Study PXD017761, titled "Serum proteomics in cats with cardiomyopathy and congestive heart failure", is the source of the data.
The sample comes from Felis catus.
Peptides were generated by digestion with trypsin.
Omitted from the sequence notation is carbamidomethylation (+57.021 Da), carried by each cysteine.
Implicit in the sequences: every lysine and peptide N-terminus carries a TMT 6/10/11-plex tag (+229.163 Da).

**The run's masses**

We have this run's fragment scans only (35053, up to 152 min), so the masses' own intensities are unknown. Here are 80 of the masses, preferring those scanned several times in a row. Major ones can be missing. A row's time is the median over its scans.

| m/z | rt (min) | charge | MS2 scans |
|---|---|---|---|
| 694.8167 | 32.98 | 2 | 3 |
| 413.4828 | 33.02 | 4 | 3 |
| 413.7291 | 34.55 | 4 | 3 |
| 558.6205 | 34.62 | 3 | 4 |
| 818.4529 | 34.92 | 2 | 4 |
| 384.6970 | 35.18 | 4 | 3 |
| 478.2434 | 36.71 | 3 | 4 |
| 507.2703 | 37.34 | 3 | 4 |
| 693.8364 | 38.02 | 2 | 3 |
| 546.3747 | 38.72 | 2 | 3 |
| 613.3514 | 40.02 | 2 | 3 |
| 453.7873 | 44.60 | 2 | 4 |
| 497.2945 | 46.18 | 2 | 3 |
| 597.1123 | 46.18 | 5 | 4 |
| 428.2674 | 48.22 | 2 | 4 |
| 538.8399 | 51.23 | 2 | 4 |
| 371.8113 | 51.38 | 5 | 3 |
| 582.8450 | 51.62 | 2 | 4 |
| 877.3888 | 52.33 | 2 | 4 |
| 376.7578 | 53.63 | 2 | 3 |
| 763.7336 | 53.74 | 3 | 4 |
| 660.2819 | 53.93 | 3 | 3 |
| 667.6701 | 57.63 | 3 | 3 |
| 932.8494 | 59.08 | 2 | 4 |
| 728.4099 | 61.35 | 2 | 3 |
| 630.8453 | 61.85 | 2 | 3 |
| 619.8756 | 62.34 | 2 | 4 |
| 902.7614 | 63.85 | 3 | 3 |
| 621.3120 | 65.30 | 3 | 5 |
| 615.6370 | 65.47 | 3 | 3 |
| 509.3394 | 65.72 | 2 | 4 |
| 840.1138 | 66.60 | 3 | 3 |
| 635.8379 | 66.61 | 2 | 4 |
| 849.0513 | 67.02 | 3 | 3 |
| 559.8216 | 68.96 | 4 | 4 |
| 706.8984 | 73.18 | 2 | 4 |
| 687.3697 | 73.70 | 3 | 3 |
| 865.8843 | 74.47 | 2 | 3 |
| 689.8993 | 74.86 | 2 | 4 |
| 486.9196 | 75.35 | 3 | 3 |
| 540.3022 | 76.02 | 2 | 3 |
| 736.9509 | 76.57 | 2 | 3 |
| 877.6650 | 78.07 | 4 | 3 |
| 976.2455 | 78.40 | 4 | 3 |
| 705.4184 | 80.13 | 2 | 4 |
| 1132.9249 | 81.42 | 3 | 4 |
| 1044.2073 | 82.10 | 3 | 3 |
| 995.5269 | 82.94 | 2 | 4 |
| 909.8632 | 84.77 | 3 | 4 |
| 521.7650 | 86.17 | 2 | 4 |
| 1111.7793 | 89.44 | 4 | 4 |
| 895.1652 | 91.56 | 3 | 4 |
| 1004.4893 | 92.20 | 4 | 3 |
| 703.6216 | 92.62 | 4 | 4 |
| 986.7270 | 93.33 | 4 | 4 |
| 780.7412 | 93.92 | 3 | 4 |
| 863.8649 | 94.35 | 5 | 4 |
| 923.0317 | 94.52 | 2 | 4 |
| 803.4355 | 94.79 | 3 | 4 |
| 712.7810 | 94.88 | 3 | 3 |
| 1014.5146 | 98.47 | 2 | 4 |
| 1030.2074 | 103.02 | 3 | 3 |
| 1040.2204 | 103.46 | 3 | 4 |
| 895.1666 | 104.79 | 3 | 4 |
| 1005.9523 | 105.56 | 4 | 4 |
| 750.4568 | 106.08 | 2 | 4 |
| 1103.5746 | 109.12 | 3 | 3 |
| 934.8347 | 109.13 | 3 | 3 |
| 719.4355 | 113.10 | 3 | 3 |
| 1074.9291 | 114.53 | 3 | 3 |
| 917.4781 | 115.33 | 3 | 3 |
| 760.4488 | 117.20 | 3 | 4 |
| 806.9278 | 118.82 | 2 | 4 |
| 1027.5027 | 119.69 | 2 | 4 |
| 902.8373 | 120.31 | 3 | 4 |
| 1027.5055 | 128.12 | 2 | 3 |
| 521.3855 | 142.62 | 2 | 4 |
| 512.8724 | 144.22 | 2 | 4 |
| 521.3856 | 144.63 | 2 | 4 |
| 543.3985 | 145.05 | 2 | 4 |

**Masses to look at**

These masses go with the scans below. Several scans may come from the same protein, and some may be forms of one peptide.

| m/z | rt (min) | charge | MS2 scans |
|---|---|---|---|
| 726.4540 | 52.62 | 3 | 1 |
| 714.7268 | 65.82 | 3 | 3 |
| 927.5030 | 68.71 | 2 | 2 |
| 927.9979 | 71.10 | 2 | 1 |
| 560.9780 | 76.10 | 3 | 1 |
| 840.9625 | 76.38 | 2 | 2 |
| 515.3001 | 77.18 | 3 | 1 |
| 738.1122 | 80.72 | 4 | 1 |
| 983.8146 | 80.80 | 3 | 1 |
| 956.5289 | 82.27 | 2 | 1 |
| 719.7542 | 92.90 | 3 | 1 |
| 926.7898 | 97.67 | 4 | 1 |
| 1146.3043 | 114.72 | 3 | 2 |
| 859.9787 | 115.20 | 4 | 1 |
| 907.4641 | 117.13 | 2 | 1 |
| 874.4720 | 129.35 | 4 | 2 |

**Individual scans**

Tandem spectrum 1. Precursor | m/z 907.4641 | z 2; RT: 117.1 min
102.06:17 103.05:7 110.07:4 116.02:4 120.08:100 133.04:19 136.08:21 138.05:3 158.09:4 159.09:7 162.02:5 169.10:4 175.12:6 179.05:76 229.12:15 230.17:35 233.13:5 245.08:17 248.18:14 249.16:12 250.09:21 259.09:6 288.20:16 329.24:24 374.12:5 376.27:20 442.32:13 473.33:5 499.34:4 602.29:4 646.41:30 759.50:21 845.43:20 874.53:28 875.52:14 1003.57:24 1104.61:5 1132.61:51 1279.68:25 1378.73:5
Annotated peaks: 179.05: y1 +C, 250.09: y2 +A, 329.24: b1 +V, 442.32: b2 +I, 499.34: b3 +G, 646.41: b4 +F, 759.50: b5 +L, 874.53: b6 +D, 1003.57: b7 +E, 1132.61: b8 +E, 1279.68: b9 +F, 1104.61: a8, 229.12: internal-LD, 245.08: internal-DE, 259.09: internal-EE, 374.12: internal-DEE, 102.06: E immonium, 120.08: F immonium, 133.04: C(cam) immonium, 230.17: whole tag
Call: VIGFLDEEFVVSAC
Chance of being right: 0.99
Protein: Pregnancy zone protein-like (PZP, A0ABI7YCX2)

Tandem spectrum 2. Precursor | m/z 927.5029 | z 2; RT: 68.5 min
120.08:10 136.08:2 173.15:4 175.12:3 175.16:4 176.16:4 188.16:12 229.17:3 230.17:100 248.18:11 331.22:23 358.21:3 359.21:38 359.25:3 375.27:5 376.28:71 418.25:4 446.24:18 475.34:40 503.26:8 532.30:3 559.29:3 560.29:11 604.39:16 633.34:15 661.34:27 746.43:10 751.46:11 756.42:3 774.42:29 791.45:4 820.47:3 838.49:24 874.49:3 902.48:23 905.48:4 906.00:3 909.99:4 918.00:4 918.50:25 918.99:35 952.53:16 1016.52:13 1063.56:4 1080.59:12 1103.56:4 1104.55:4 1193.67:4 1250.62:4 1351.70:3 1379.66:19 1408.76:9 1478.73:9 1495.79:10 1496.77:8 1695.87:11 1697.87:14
Annotated peaks: 376.28: y1 +K, 475.34: y2 +V, 604.39: y3 +E, 751.46: y4 +F, 838.49: y5 +S, 952.53: y6 +N, 1080.59: y7 +Q, 1193.67: y8 +L, 1408.76: y11 +GGT, 1495.79: y12 +S, 359.21: b1 +E, 446.24: b2 +S, 503.26: b3 +G, 560.29: b4 +G, 661.34: b5 +T, 774.42: b6 +L, 902.48: b7 +Q, 1016.52: b8 +N, 1103.56: b9 +S, 1250.62: b10 +F, 1379.66: b11 +E, 1478.73: b12 +V, 359.25: y1-NH3, 820.47: y5-H2O, 1063.56: y7-NH3, 756.42: b6-H2O, 331.22: a1, 418.25: a2, 532.30: a4, 633.34: a5, 746.43: a6, 874.49: a7, 918.50: prec-H2O(2+), 918.99: prec-NH3(2+), 120.08: F immonium, 230.17: whole tag
Call: ESGGTLQNSFEVK
Chance of being right: 0.99
Protein: Pregnancy zone protein-like (PZP, A0ABI7YCX2)

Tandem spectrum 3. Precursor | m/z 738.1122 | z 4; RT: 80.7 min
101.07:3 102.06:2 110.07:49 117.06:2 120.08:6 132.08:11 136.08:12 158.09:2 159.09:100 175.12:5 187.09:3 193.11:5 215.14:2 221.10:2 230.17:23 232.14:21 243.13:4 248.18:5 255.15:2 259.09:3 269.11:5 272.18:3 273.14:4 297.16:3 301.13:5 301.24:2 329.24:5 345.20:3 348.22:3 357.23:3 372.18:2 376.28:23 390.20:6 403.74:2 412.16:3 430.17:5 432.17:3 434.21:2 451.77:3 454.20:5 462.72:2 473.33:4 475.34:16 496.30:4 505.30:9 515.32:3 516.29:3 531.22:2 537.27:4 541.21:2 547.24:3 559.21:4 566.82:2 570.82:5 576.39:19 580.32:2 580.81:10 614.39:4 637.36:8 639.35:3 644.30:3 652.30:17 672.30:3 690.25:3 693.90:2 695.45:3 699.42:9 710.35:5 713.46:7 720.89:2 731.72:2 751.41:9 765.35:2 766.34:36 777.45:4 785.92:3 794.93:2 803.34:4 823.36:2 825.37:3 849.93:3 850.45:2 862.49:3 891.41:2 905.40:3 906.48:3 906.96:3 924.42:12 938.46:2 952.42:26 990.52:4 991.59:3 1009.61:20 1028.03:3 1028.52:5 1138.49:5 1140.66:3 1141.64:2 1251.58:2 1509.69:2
Annotated peaks: 376.28: y1 +K, 475.34: y2 +V, 576.39: y3 +T, 713.46: y4 +H, 357.23: y4(2+), 1009.61: y7 +PAQ, 505.30: y7(2+), 570.82: y8(2+) +M, 639.35: y9(2+) +H, 720.89: y10(2+) +Y, 849.93: y12(2+) +EE, 906.48: y13(2+) +L, 390.20: b1 +C, 537.27: b2 +F, 652.30: b3 +D, 766.34: b4 +N, 952.42: b5 +W, 1138.49: b6 +W, 1251.58: b7 +L, 905.40: b11(2+), 695.45: y4-H2O, 348.22: y4-H2O(2+), 991.59: y7-H2O, 496.30: y7-H2O(2+), 924.42: a5, 215.14: internal-LE-CO, 243.13: internal-LE, 259.09: internal-EE, 269.11: internal-HM, 273.14: internal-NW-CO, 297.16: internal-PAQ, 301.13: internal-NW, 372.18: internal-LEE, 412.16: internal-EYH-H2O, 430.17: internal-EYH, 432.17: internal-YHM, 434.21: internal-PAQH, 559.21: internal-EEYH, 101.07: Q immonium, 102.06: E immonium, 110.07: H immonium, 120.08: F immonium, 136.08: Y immonium, 159.09: W immonium, 230.17: whole tag
Call: CFDNWWLEEYHMPAQHTVK
Chance of being right: 0.99
Protein: Pregnancy zone protein-like (PZP, A0ABI7YCX2)

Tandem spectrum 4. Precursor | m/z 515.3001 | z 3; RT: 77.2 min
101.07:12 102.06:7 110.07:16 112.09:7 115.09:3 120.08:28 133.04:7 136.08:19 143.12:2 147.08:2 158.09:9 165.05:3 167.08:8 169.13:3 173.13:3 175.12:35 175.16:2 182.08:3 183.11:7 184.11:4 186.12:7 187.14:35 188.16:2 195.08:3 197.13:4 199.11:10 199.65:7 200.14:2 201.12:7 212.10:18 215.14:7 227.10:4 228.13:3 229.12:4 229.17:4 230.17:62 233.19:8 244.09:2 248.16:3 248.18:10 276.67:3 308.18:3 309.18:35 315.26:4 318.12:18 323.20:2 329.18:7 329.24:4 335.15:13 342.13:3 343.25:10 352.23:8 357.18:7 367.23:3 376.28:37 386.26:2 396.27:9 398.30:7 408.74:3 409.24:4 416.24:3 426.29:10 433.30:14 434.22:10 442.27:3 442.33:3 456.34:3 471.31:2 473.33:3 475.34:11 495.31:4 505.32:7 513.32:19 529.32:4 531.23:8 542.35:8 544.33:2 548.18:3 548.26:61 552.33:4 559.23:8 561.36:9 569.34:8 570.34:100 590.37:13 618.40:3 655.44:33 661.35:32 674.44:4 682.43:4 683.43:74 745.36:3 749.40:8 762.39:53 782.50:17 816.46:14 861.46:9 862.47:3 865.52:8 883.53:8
Annotated peaks: 175.12: y1 +R, 335.15: y2 +C, 434.22: y3 +V, 548.26: y4 +N, 661.35: y5 +I, 762.39: y6 +T, 861.46: y7 +V, 426.29: b2 +PV, 513.32: b3 +S, 570.34: b4 +G, 683.43: b5 +L, 782.50: b6 +V, 883.53: b7 +T, 158.09: y1-NH3, 318.12: y2-NH3, 531.23: y4-NH3, 745.36: y6-NH3, 495.31: b3-H2O, 552.33: b4-H2O, 865.52: b7-H2O, 398.30: a2, 542.35: a4, 655.44: a5, 173.13: internal-VT-CO, 183.11: internal-VT-H2O, 187.14: internal-TI-CO, 197.13: internal-TI-H2O, 200.14: internal-IN-CO, 201.12: internal-VT, 215.14: internal-TI, 228.13: internal-IN, 329.18: internal-TIN, 112.09: R-NH3 immonium, 133.04: C(cam) immonium, 230.17: whole tag
Call: PVSGLVTINVCR
Chance of being right: 0.99
Protein: Pregnancy zone protein-like (PZP, A0ABI7YCX2)

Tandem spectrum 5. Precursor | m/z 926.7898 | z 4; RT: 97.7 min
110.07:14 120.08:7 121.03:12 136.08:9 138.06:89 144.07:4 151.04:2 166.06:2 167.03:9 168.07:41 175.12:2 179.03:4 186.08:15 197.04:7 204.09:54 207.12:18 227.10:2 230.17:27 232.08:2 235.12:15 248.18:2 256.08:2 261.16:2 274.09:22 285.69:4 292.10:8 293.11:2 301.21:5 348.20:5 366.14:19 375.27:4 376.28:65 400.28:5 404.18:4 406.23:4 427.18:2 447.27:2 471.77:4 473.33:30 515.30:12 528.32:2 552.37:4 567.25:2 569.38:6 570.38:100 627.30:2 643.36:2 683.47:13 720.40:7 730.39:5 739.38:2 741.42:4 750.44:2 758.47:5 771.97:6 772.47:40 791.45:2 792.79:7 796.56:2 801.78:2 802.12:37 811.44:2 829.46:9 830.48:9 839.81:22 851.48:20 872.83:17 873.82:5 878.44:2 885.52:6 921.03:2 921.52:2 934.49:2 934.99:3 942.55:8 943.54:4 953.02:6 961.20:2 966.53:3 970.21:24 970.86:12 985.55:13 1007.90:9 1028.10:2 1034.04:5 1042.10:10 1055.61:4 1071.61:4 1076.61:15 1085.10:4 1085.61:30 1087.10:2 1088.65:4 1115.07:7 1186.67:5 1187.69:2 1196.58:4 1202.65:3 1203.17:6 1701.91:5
Annotated peaks: 376.28: y1 +K, 473.33: y2 +P, 570.38: y3 +P, 285.69: y3(2+), 683.47: y4 +L, 796.56: y5 +L, 1088.65: y7 +YE, 301.21: b1 +A, 400.28: b2 +V, 515.30: b3 +D, 643.36: b4 +Q, 730.39: b5 +S, 829.46: b6 +V, 942.55: b7 +L, 1055.61: b8 +L, 1186.67: b9 +M, 772.47: b10(2+) +K, 885.52: b12(2+) +PE, 921.03: b13(2+) +A, 985.55: b14(2+) +E, 1042.10: b15(2+) +L, 1085.61: b16(2+) +S, 1202.65: b18(2+) +PH, 802.12: b18(3+), 839.81: b19(3+) +L, 872.83: b20(3+) +V, 970.21: b22(3+) +YE, 1007.90: b23(3+) +L, 552.37: y3-H2O, 811.44: b6-H2O, 1076.61: b16-H2O(2+), 207.12: internal-PH-CO, 227.10: internal-PE, 235.12: internal-PH, 293.11: internal-YE, 348.20: internal-PHL, 427.18: internal-PEAE, 447.27: internal-PHLV, 627.30: internal-PEAELS, 739.38: internal-PHLVYE, 110.07: H immonium, 136.08: Y immonium, 230.17: whole tag
Call: AVDQSVLLMKPEAELSPHLVYELLPPK
Chance of being right: 0.99
Protein: Pregnancy zone protein-like (PZP, A0ABI7YCX2)

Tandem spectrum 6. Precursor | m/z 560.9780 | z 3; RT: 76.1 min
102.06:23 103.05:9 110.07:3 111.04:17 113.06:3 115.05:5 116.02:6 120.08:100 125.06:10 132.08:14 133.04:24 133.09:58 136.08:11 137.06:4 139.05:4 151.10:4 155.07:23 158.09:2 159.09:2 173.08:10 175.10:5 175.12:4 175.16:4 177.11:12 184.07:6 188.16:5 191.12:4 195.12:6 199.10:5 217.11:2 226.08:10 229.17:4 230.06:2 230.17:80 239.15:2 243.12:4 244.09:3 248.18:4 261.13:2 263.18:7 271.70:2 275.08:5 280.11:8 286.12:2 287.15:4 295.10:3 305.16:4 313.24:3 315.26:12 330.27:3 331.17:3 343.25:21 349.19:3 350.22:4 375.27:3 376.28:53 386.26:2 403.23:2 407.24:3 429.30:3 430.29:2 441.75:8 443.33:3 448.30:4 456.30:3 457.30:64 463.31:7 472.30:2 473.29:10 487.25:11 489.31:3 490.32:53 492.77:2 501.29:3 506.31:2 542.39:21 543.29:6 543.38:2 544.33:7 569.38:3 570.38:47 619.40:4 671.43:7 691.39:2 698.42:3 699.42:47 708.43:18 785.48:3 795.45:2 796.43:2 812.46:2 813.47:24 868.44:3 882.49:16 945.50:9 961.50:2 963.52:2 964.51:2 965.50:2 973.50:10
Annotated peaks: 376.28: y1 +K, 490.32: y2 +N, 708.43: y4 +FA, 343.25: b1 +I, 457.30: b2 +N, 570.38: b3 +I, 699.42: b4 +E, 813.47: b5 +N, 973.50: b6 +C, 473.29: y2-NH3, 544.33: y3-NH3, 315.26: a1, 429.30: a2, 542.39: a3, 671.43: a4, 785.48: a5, 945.50: a6, 226.08: internal-EN-H2O, 244.09: internal-EN, 275.08: internal-NC, 102.06: E immonium, 120.08: F immonium, 133.04: C(cam) immonium, 230.17: whole tag
Call: INIENCFANK
Chance of being right: 0.99
Protein: Pregnancy zone protein-like (PZP, A0ABI7YCX2)

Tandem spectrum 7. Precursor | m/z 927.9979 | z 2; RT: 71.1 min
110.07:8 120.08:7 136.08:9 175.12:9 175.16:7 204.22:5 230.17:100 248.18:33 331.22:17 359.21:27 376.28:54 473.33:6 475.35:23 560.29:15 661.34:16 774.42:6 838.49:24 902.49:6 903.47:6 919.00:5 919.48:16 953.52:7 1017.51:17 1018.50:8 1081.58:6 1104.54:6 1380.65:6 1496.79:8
Against scan 2, the neutral mass is about 0.99 Da heavier. The peaks in common include that scan's b1, b4, b5, b6, b7, y1, y2 and y5. Moved by the same mass: that scan's b8 to 1017.51, b9 to 1104.54, b11 to 1380.65, y6 to 953.52, y7 to 1081.58.
Annotated peaks: 376.28: y1 +K, 475.35: y2 +V, 838.49: y5 +SFE, 953.52: y6 +N[Deamidated], 1081.58: y7 +Q, 1496.79: y12, 359.21: b1 +E, 560.29: b4 +SGG, 661.34: b5 +T, 774.42: b6 +L, 902.49: b7 +Q, 1017.51: b8 +N[Deamidated], 1104.54: b9 +S, 1380.65: b11 +FE, 331.22: a1, 919.00: prec-H2O(2+), 919.48: prec-NH3(2+), 120.08: F immonium, 230.17: whole tag
Call: ESGGTLQN[Deamidated]SFEVK
Chance of being right: 0.99
Protein: Pregnancy zone protein-like (PZP, A0ABI7YCX2)

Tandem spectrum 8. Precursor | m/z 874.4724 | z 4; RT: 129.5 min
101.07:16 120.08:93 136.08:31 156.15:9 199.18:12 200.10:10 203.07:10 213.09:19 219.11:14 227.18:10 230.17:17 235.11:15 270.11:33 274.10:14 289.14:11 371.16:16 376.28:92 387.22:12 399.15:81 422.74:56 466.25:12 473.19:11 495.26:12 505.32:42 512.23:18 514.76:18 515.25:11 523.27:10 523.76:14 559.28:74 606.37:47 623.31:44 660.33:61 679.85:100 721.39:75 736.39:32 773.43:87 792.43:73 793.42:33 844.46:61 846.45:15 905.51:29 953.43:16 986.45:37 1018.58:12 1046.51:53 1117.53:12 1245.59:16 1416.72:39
Annotated peaks: 376.28: y1 +K, 505.32: y2 +E, 606.37: y3 +T, 721.39: y4 +D, 792.43: y5 +A, 905.51: y6 +I, 1018.58: y7 +I, 1416.72: y11, 660.33: b4, 773.43: b5 +I, 844.46: b6 +A, 1046.51: b8 +SD, 1245.59: b10 +AQ, 200.10: internal-AQ, 203.07: internal-SD, 213.09: internal-PD, 219.11: internal-AF, 235.11: internal-YA, 270.11: internal-PDG, 274.10: internal-ASD, 399.15: internal-PDGE, 495.26: internal-LYAF, 512.23: internal-PDGEI, 101.07: Q immonium, 120.08: F immonium, 136.08: Y immonium, 230.17: whole tag
Call: VESDIASDAQLLLYAFLPDGEIIADTEK
Chance of being right: 0.90
Protein: Pregnancy zone protein-like (PZP, A0ABI7YCX2)

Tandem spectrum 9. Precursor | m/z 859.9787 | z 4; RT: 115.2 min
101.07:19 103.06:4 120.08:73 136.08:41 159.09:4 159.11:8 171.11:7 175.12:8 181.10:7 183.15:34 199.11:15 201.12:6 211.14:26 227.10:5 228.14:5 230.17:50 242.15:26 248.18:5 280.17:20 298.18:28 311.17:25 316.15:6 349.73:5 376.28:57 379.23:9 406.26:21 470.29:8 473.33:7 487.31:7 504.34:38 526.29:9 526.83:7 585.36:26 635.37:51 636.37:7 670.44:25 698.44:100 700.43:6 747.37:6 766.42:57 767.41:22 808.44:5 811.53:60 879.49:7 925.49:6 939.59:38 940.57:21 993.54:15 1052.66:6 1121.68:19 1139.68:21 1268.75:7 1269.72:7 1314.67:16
Annotated peaks: 376.28: y1 +K, 504.34: y2 +Q, 635.37: y3 +M, 766.42: y4 +M, 879.49: y5 +I, 993.54: y6 +N, 1314.67: y9 +GTY, 585.36: b4, 698.44: b5 +L, 811.53: b6 +I, 939.59: b7 +Q, 1052.66: b8 +L, 1139.68: b9 +S, 487.31: y2-NH3, 1121.68: b9-H2O, 1268.75: b10-H2O, 1269.72: b10-NH3, 171.11: internal-GL, 181.10: internal-PT-H2O, 183.15: internal-PL-CO, 199.11: internal-PT, 201.12: internal-LS, 211.14: internal-PL, 227.10: internal-EP, 228.14: internal-NI, 242.15: internal-IQ, 280.17: internal-PLS-H2O, 298.18: internal-PLS, 316.15: internal-SVE, 526.29: internal-PLSVE, 101.07: Q immonium, 120.08: F immonium, 136.08: Y immonium, 230.17: whole tag
Call: LQGGLIQLSFPLSVEPTLGTYNIMMQK
Chance of being right: 0.99
Protein: Pregnancy zone protein-like (PZP, A0ABI7YCX2)

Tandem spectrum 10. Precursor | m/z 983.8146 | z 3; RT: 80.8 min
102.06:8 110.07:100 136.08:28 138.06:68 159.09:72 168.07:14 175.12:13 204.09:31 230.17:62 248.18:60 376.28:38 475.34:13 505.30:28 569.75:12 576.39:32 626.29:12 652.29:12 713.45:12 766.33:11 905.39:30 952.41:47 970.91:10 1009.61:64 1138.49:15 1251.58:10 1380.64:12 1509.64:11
The same neutral mass as scan 3, in a different charge state and at about the same time. The peaks in common include that scan's b7, b11(2+), y1, y2, y3, y4, y7 and y7(2+).
Annotated peaks: 376.28: y1 +K, 475.34: y2 +V, 576.39: y3 +T, 713.45: y4 +H, 1009.61: y7 +PAQ, 505.30: y7(2+), 652.29: b3 +CFD, 766.33: b4 +N, 952.41: b5 +W, 1138.49: b6 +W, 1251.58: b7 +L, 1380.64: b8 +E, 905.39: b11(2+) +EYH, 970.91: b12(2+) +M, 102.06: E immonium, 110.07: H immonium, 136.08: Y immonium, 159.09: W immonium, 230.17: whole tag
Call: CFDNWWLEEYHMPAQHTVK
Chance of being right: 0.99
Protein: Pregnancy zone protein-like (PZP, A0ABI7YCX2)

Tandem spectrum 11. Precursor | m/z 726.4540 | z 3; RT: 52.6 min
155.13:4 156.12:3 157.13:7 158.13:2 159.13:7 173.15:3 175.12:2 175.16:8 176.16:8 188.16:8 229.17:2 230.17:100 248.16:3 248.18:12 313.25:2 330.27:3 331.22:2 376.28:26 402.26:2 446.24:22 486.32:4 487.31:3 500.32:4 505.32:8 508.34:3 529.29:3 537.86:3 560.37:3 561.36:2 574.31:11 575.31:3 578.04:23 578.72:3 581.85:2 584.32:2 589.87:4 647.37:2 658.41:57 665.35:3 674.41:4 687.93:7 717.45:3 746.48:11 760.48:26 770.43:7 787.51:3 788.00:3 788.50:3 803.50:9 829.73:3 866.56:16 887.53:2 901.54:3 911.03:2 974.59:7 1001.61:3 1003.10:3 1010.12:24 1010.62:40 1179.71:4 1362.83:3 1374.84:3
Annotated peaks: 376.28: y1 +K, 561.36: y3 +GQ, 658.41: y4 +P, 508.34: y5(2+) +K, 589.87: y6(2+) +Y, 1374.84: y8 +PV, 687.93: y8(2+), 866.56: y9(2+) +K, 578.04: y9(3+), 331.22: b1 +T, 446.24: b2 +D, 803.50: b3 +K, 402.26: b3(2+), 500.32: b5(2+) +PV, 581.85: b6(2+) +Y, 760.48: b7(2+) +K, 901.54: b10(2+) +PGQ, 487.31: y2-NH3, 717.45: internal-KPVY, 230.17: whole tag
Call: TDKPVYKPGQK
Chance of being right: 0.99
Protein: Pregnancy zone protein-like (PZP, A0ABI7YCX2)

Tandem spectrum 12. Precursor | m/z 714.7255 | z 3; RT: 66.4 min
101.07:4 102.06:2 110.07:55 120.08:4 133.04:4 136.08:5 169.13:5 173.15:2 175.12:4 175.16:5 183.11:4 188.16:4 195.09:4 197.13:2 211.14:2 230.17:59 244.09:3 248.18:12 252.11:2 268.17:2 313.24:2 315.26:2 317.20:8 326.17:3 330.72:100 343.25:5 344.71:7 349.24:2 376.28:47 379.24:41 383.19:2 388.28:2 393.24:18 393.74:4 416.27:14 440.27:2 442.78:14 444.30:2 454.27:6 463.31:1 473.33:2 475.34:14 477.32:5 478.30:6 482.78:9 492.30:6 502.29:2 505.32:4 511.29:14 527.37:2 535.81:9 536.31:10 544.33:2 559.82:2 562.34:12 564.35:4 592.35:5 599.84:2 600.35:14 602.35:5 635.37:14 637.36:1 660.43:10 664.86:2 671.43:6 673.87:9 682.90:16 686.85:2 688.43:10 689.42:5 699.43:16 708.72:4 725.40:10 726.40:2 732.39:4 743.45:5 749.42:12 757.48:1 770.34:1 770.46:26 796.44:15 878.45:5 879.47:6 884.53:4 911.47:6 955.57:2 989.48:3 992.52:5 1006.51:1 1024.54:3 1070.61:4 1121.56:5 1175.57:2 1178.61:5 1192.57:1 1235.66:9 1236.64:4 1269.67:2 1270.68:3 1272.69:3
Annotated peaks: 376.28: y1 +K, 505.32: y2 +E, 562.34: y3 +G, 725.40: y4 +Y, 796.44: y5 +A, 911.47: y6 +N[Deamidated], 1024.54: y7 +L, 1178.61: y9 +GP, 1235.66: y10 +G, 686.85: y11(2+) +H, 317.20: b1 +S, 416.27: b2 +V, 600.35: b4 +PS, 699.43: b5 +V, 770.46: b6 +A, 454.27: b7(2+) +H, 482.78: b8(2+) +G, 511.29: b9(2+) +G, 559.82: b10(2+) +P, 673.87: b12(2+) +LN[Deamidated], 544.33: y3-H2O, 502.29: b9-H2O(2+), 664.86: b12-H2O(2+), 388.28: a2, 671.43: a5, 708.72: prec-H2O(3+), 252.11: internal-HGG, 268.17: internal-GPL, 326.17: internal-PLN[Deamidated], 383.19: internal-GPLN[Deamidated], 102.06: E immonium, 110.07: H immonium, 136.08: Y immonium, 230.17: whole tag
Call: SVPSVAHGGPLN[Deamidated]AYGEK
Chance of being right: 0.99
Protein: Pregnancy zone protein-like (PZP, A0ABI7YCX2)

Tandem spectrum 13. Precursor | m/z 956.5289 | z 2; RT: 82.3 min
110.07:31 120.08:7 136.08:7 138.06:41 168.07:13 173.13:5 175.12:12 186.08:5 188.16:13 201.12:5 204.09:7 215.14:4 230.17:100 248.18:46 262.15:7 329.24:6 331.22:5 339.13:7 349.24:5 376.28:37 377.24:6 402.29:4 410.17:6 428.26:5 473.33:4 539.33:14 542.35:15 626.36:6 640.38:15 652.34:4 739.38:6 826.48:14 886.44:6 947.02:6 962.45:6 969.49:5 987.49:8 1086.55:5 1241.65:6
Annotated peaks: 376.28: y1 +K, 539.33: y2 +Y, 640.38: y3 +T, 826.48: y5 +SV, 377.24: b1 +F, 652.34: b4 +TSS, 739.38: b5 +S, 886.44: b6 +F, 987.49: b7 +T, 1086.55: b8 +V, 969.49: b7-H2O, 349.24: a1, 120.08: F immonium, 136.08: Y immonium, 230.17: whole tag
Call: FTSSSFTVSVTYK
Chance of being right: 0.99
Protein: Pregnancy zone protein-like (PZP, A0ABI7YCX2)

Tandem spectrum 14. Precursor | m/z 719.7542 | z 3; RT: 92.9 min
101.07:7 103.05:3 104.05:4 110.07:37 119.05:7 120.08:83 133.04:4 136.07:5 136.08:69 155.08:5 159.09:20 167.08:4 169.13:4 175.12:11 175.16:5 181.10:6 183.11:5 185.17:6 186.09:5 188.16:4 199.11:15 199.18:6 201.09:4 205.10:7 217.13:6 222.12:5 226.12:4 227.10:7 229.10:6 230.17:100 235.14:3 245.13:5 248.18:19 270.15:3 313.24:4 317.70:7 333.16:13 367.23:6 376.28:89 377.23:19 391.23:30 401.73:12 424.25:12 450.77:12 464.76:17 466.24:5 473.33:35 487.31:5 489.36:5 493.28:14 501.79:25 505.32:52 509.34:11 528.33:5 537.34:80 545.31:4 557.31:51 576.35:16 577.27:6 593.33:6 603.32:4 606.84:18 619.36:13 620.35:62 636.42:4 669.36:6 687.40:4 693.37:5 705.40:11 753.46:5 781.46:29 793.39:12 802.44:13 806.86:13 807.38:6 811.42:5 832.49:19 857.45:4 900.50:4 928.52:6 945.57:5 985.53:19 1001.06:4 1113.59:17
Annotated peaks: 376.28: y1 +K, 505.32: y2 +E, 620.35: y3 +N[Deamidated], 832.49: y5 +LV, 945.57: y6 +L, 367.23: b1 +H, 424.25: b2 +G, 537.34: b3 +L, 317.70: b4(2+) +P, 781.46: b5 +F, 391.23: b5(2+), 928.52: b6 +F, 464.76: b6(2+), 985.53: b7 +G, 493.28: b7(2+), 1113.59: b8 +Q, 557.31: b8(2+), 606.84: b9(2+) +V, 487.31: y2-H2O, 603.32: y3-NH3, 802.44: y12-NH3(2+), 509.34: a3, 753.46: a5, 186.09: internal-GQ, 205.10: internal-FG, 217.13: internal-PF-CO, 245.13: internal-PF, 333.16: internal-FGQ, 577.27: internal-PFFGQ, 101.07: Q immonium, 110.07: H immonium, 120.08: F immonium, 230.17: whole tag
Call: HGLPFFGQVLLVN[Deamidated]EK
Chance of being right: 0.99
Protein: Pregnancy zone protein-like (PZP, A0ABI7YCX2)

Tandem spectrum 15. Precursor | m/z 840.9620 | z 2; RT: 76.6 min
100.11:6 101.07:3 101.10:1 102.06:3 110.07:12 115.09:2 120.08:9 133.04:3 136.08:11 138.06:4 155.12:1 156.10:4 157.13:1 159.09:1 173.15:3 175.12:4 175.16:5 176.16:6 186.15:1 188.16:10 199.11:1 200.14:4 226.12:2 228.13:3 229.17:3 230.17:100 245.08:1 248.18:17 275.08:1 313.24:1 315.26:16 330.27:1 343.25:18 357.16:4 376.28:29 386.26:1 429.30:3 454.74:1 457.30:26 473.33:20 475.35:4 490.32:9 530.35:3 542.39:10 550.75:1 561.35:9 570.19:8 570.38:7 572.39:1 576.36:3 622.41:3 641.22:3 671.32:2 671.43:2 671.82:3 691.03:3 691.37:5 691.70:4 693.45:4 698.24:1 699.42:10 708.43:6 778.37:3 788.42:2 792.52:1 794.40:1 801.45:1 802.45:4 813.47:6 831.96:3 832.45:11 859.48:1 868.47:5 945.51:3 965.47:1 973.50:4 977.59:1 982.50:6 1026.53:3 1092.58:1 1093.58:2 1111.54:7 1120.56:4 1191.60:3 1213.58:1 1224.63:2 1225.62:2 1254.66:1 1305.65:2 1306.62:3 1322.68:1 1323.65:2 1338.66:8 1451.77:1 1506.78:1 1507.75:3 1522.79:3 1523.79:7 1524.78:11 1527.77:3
Same neutral mass as scan 6, at another charge. The peaks in common include that scan's b2, b3, b4, b5, b6, y1, y2 and y4.
Annotated peaks: 376.28: y1 +K, 490.32: y2 +N, 561.35: y3 +A, 708.43: y4 +F, 868.47: y5 +C, 982.50: y6 +N, 1111.54: y7 +E, 1224.63: y8 +I, 1338.66: y9 +N, 343.25: b1 +I, 457.30: b2 +N, 570.38: b3 +I, 699.42: b4 +E, 813.47: b5 +N, 973.50: b6 +C, 1120.56: b7 +F, 1191.60: b8 +A, 1305.65: b9 +N, 965.47: y6-NH3, 315.26: a1, 429.30: a2, 542.39: a3, 671.43: a4, 945.51: a6, 831.96: prec-H2O(2+), 832.45: prec-NH3(2+), 102.06: E immonium, 120.08: F immonium, 133.04: C(cam) immonium, 230.17: whole tag, 1225.62: y8 isotope
Call: INIENCFANK
Chance of being right: 0.99
Protein: Pregnancy zone protein-like (PZP, A0ABI7YCX2)

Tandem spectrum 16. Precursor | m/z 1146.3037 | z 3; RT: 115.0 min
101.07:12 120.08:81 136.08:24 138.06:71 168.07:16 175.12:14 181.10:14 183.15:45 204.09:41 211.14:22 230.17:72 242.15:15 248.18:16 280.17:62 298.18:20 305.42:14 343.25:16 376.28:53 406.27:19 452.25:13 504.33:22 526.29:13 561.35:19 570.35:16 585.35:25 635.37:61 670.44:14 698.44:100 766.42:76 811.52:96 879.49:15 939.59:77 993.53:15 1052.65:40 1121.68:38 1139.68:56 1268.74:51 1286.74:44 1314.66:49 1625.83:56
The same neutral mass as scan 9, in a different charge state and at about the same time. The peaks in common include that scan's b9, y1, y2, y3, y4, y5, y6 and y9.
Annotated peaks: 376.28: y1 +K, 504.33: y2 +Q, 635.37: y3 +M, 766.42: y4 +M, 879.49: y5 +I, 993.53: y6 +N, 1314.66: y9 +GTY, 1625.83: y12 +PTL, 343.25: b1 +L, 585.35: b4 +QGG, 698.44: b5 +L, 811.52: b6 +I, 939.59: b7 +Q, 1052.65: b8 +L, 1139.68: b9 +S, 1286.74: b10 +F, 1121.68: b9-H2O, 1268.74: b10-H2O, 670.44: a5, 183.15: internal-PL-CO, 211.14: internal-PL, 242.15: internal-IQ, 280.17: internal-PLS-H2O, 298.18: internal-PLS, 526.29: internal-PLSVE, 101.07: Q immonium, 120.08: F immonium, 136.08: Y immonium, 230.17: whole tag
Call: LQGGLIQLSFPLSVEPTLGTYNIMMQK
Chance of being right: 0.99
Protein: Pregnancy zone protein-like (PZP, A0ABI7YCX2)

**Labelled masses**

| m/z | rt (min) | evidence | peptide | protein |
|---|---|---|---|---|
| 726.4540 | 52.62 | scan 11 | TDKPVYKPGQK | PZP |
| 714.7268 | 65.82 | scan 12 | SVPSVAHGGPLN[Deamidated]AYGEK | PZP |
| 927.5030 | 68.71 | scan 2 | ESGGTLQNSFEVK | PZP |
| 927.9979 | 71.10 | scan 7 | ESGGTLQN[Deamidated]SFEVK | PZP |
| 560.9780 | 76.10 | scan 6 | INIENCFANK | PZP |
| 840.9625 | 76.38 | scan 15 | INIENCFANK | PZP |
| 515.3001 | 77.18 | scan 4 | PVSGLVTINVCR | PZP |
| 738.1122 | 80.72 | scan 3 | CFDNWWLEEYHMPAQHTVK | PZP |
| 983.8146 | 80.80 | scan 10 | CFDNWWLEEYHMPAQHTVK | PZP |
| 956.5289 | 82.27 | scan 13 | FTSSSFTVSVTYK | PZP |
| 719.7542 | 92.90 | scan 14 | HGLPFFGQVLLVN[Deamidated]EK | PZP |
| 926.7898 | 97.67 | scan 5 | AVDQSVLLMKPEAELSPHLVYELLPPK | PZP |
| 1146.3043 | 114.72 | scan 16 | LQGGLIQLSFPLSVEPTLGTYNIMMQK | PZP |
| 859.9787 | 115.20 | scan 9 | LQGGLIQLSFPLSVEPTLGTYNIMMQK | PZP |
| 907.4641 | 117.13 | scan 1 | VIGFLDEEFVVSAC | PZP |
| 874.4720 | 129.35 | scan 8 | VESDIASDAQLLLYAFLPDGEIIADTEK | PZP |

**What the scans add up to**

- Scans 1, 2, 3, 4, 5, 6, 7, 8, 9, 10, 11, 12, 13, 14, 15 and 16: 12 peptides of Pregnancy zone protein-like (PZP, A0ABI7YCX2). These scans cover residues 130-140, 180-219, 235-248, 256-267, 359-373, 412-424, 429-447, 528-565 and 597-640 of its 1485 residues.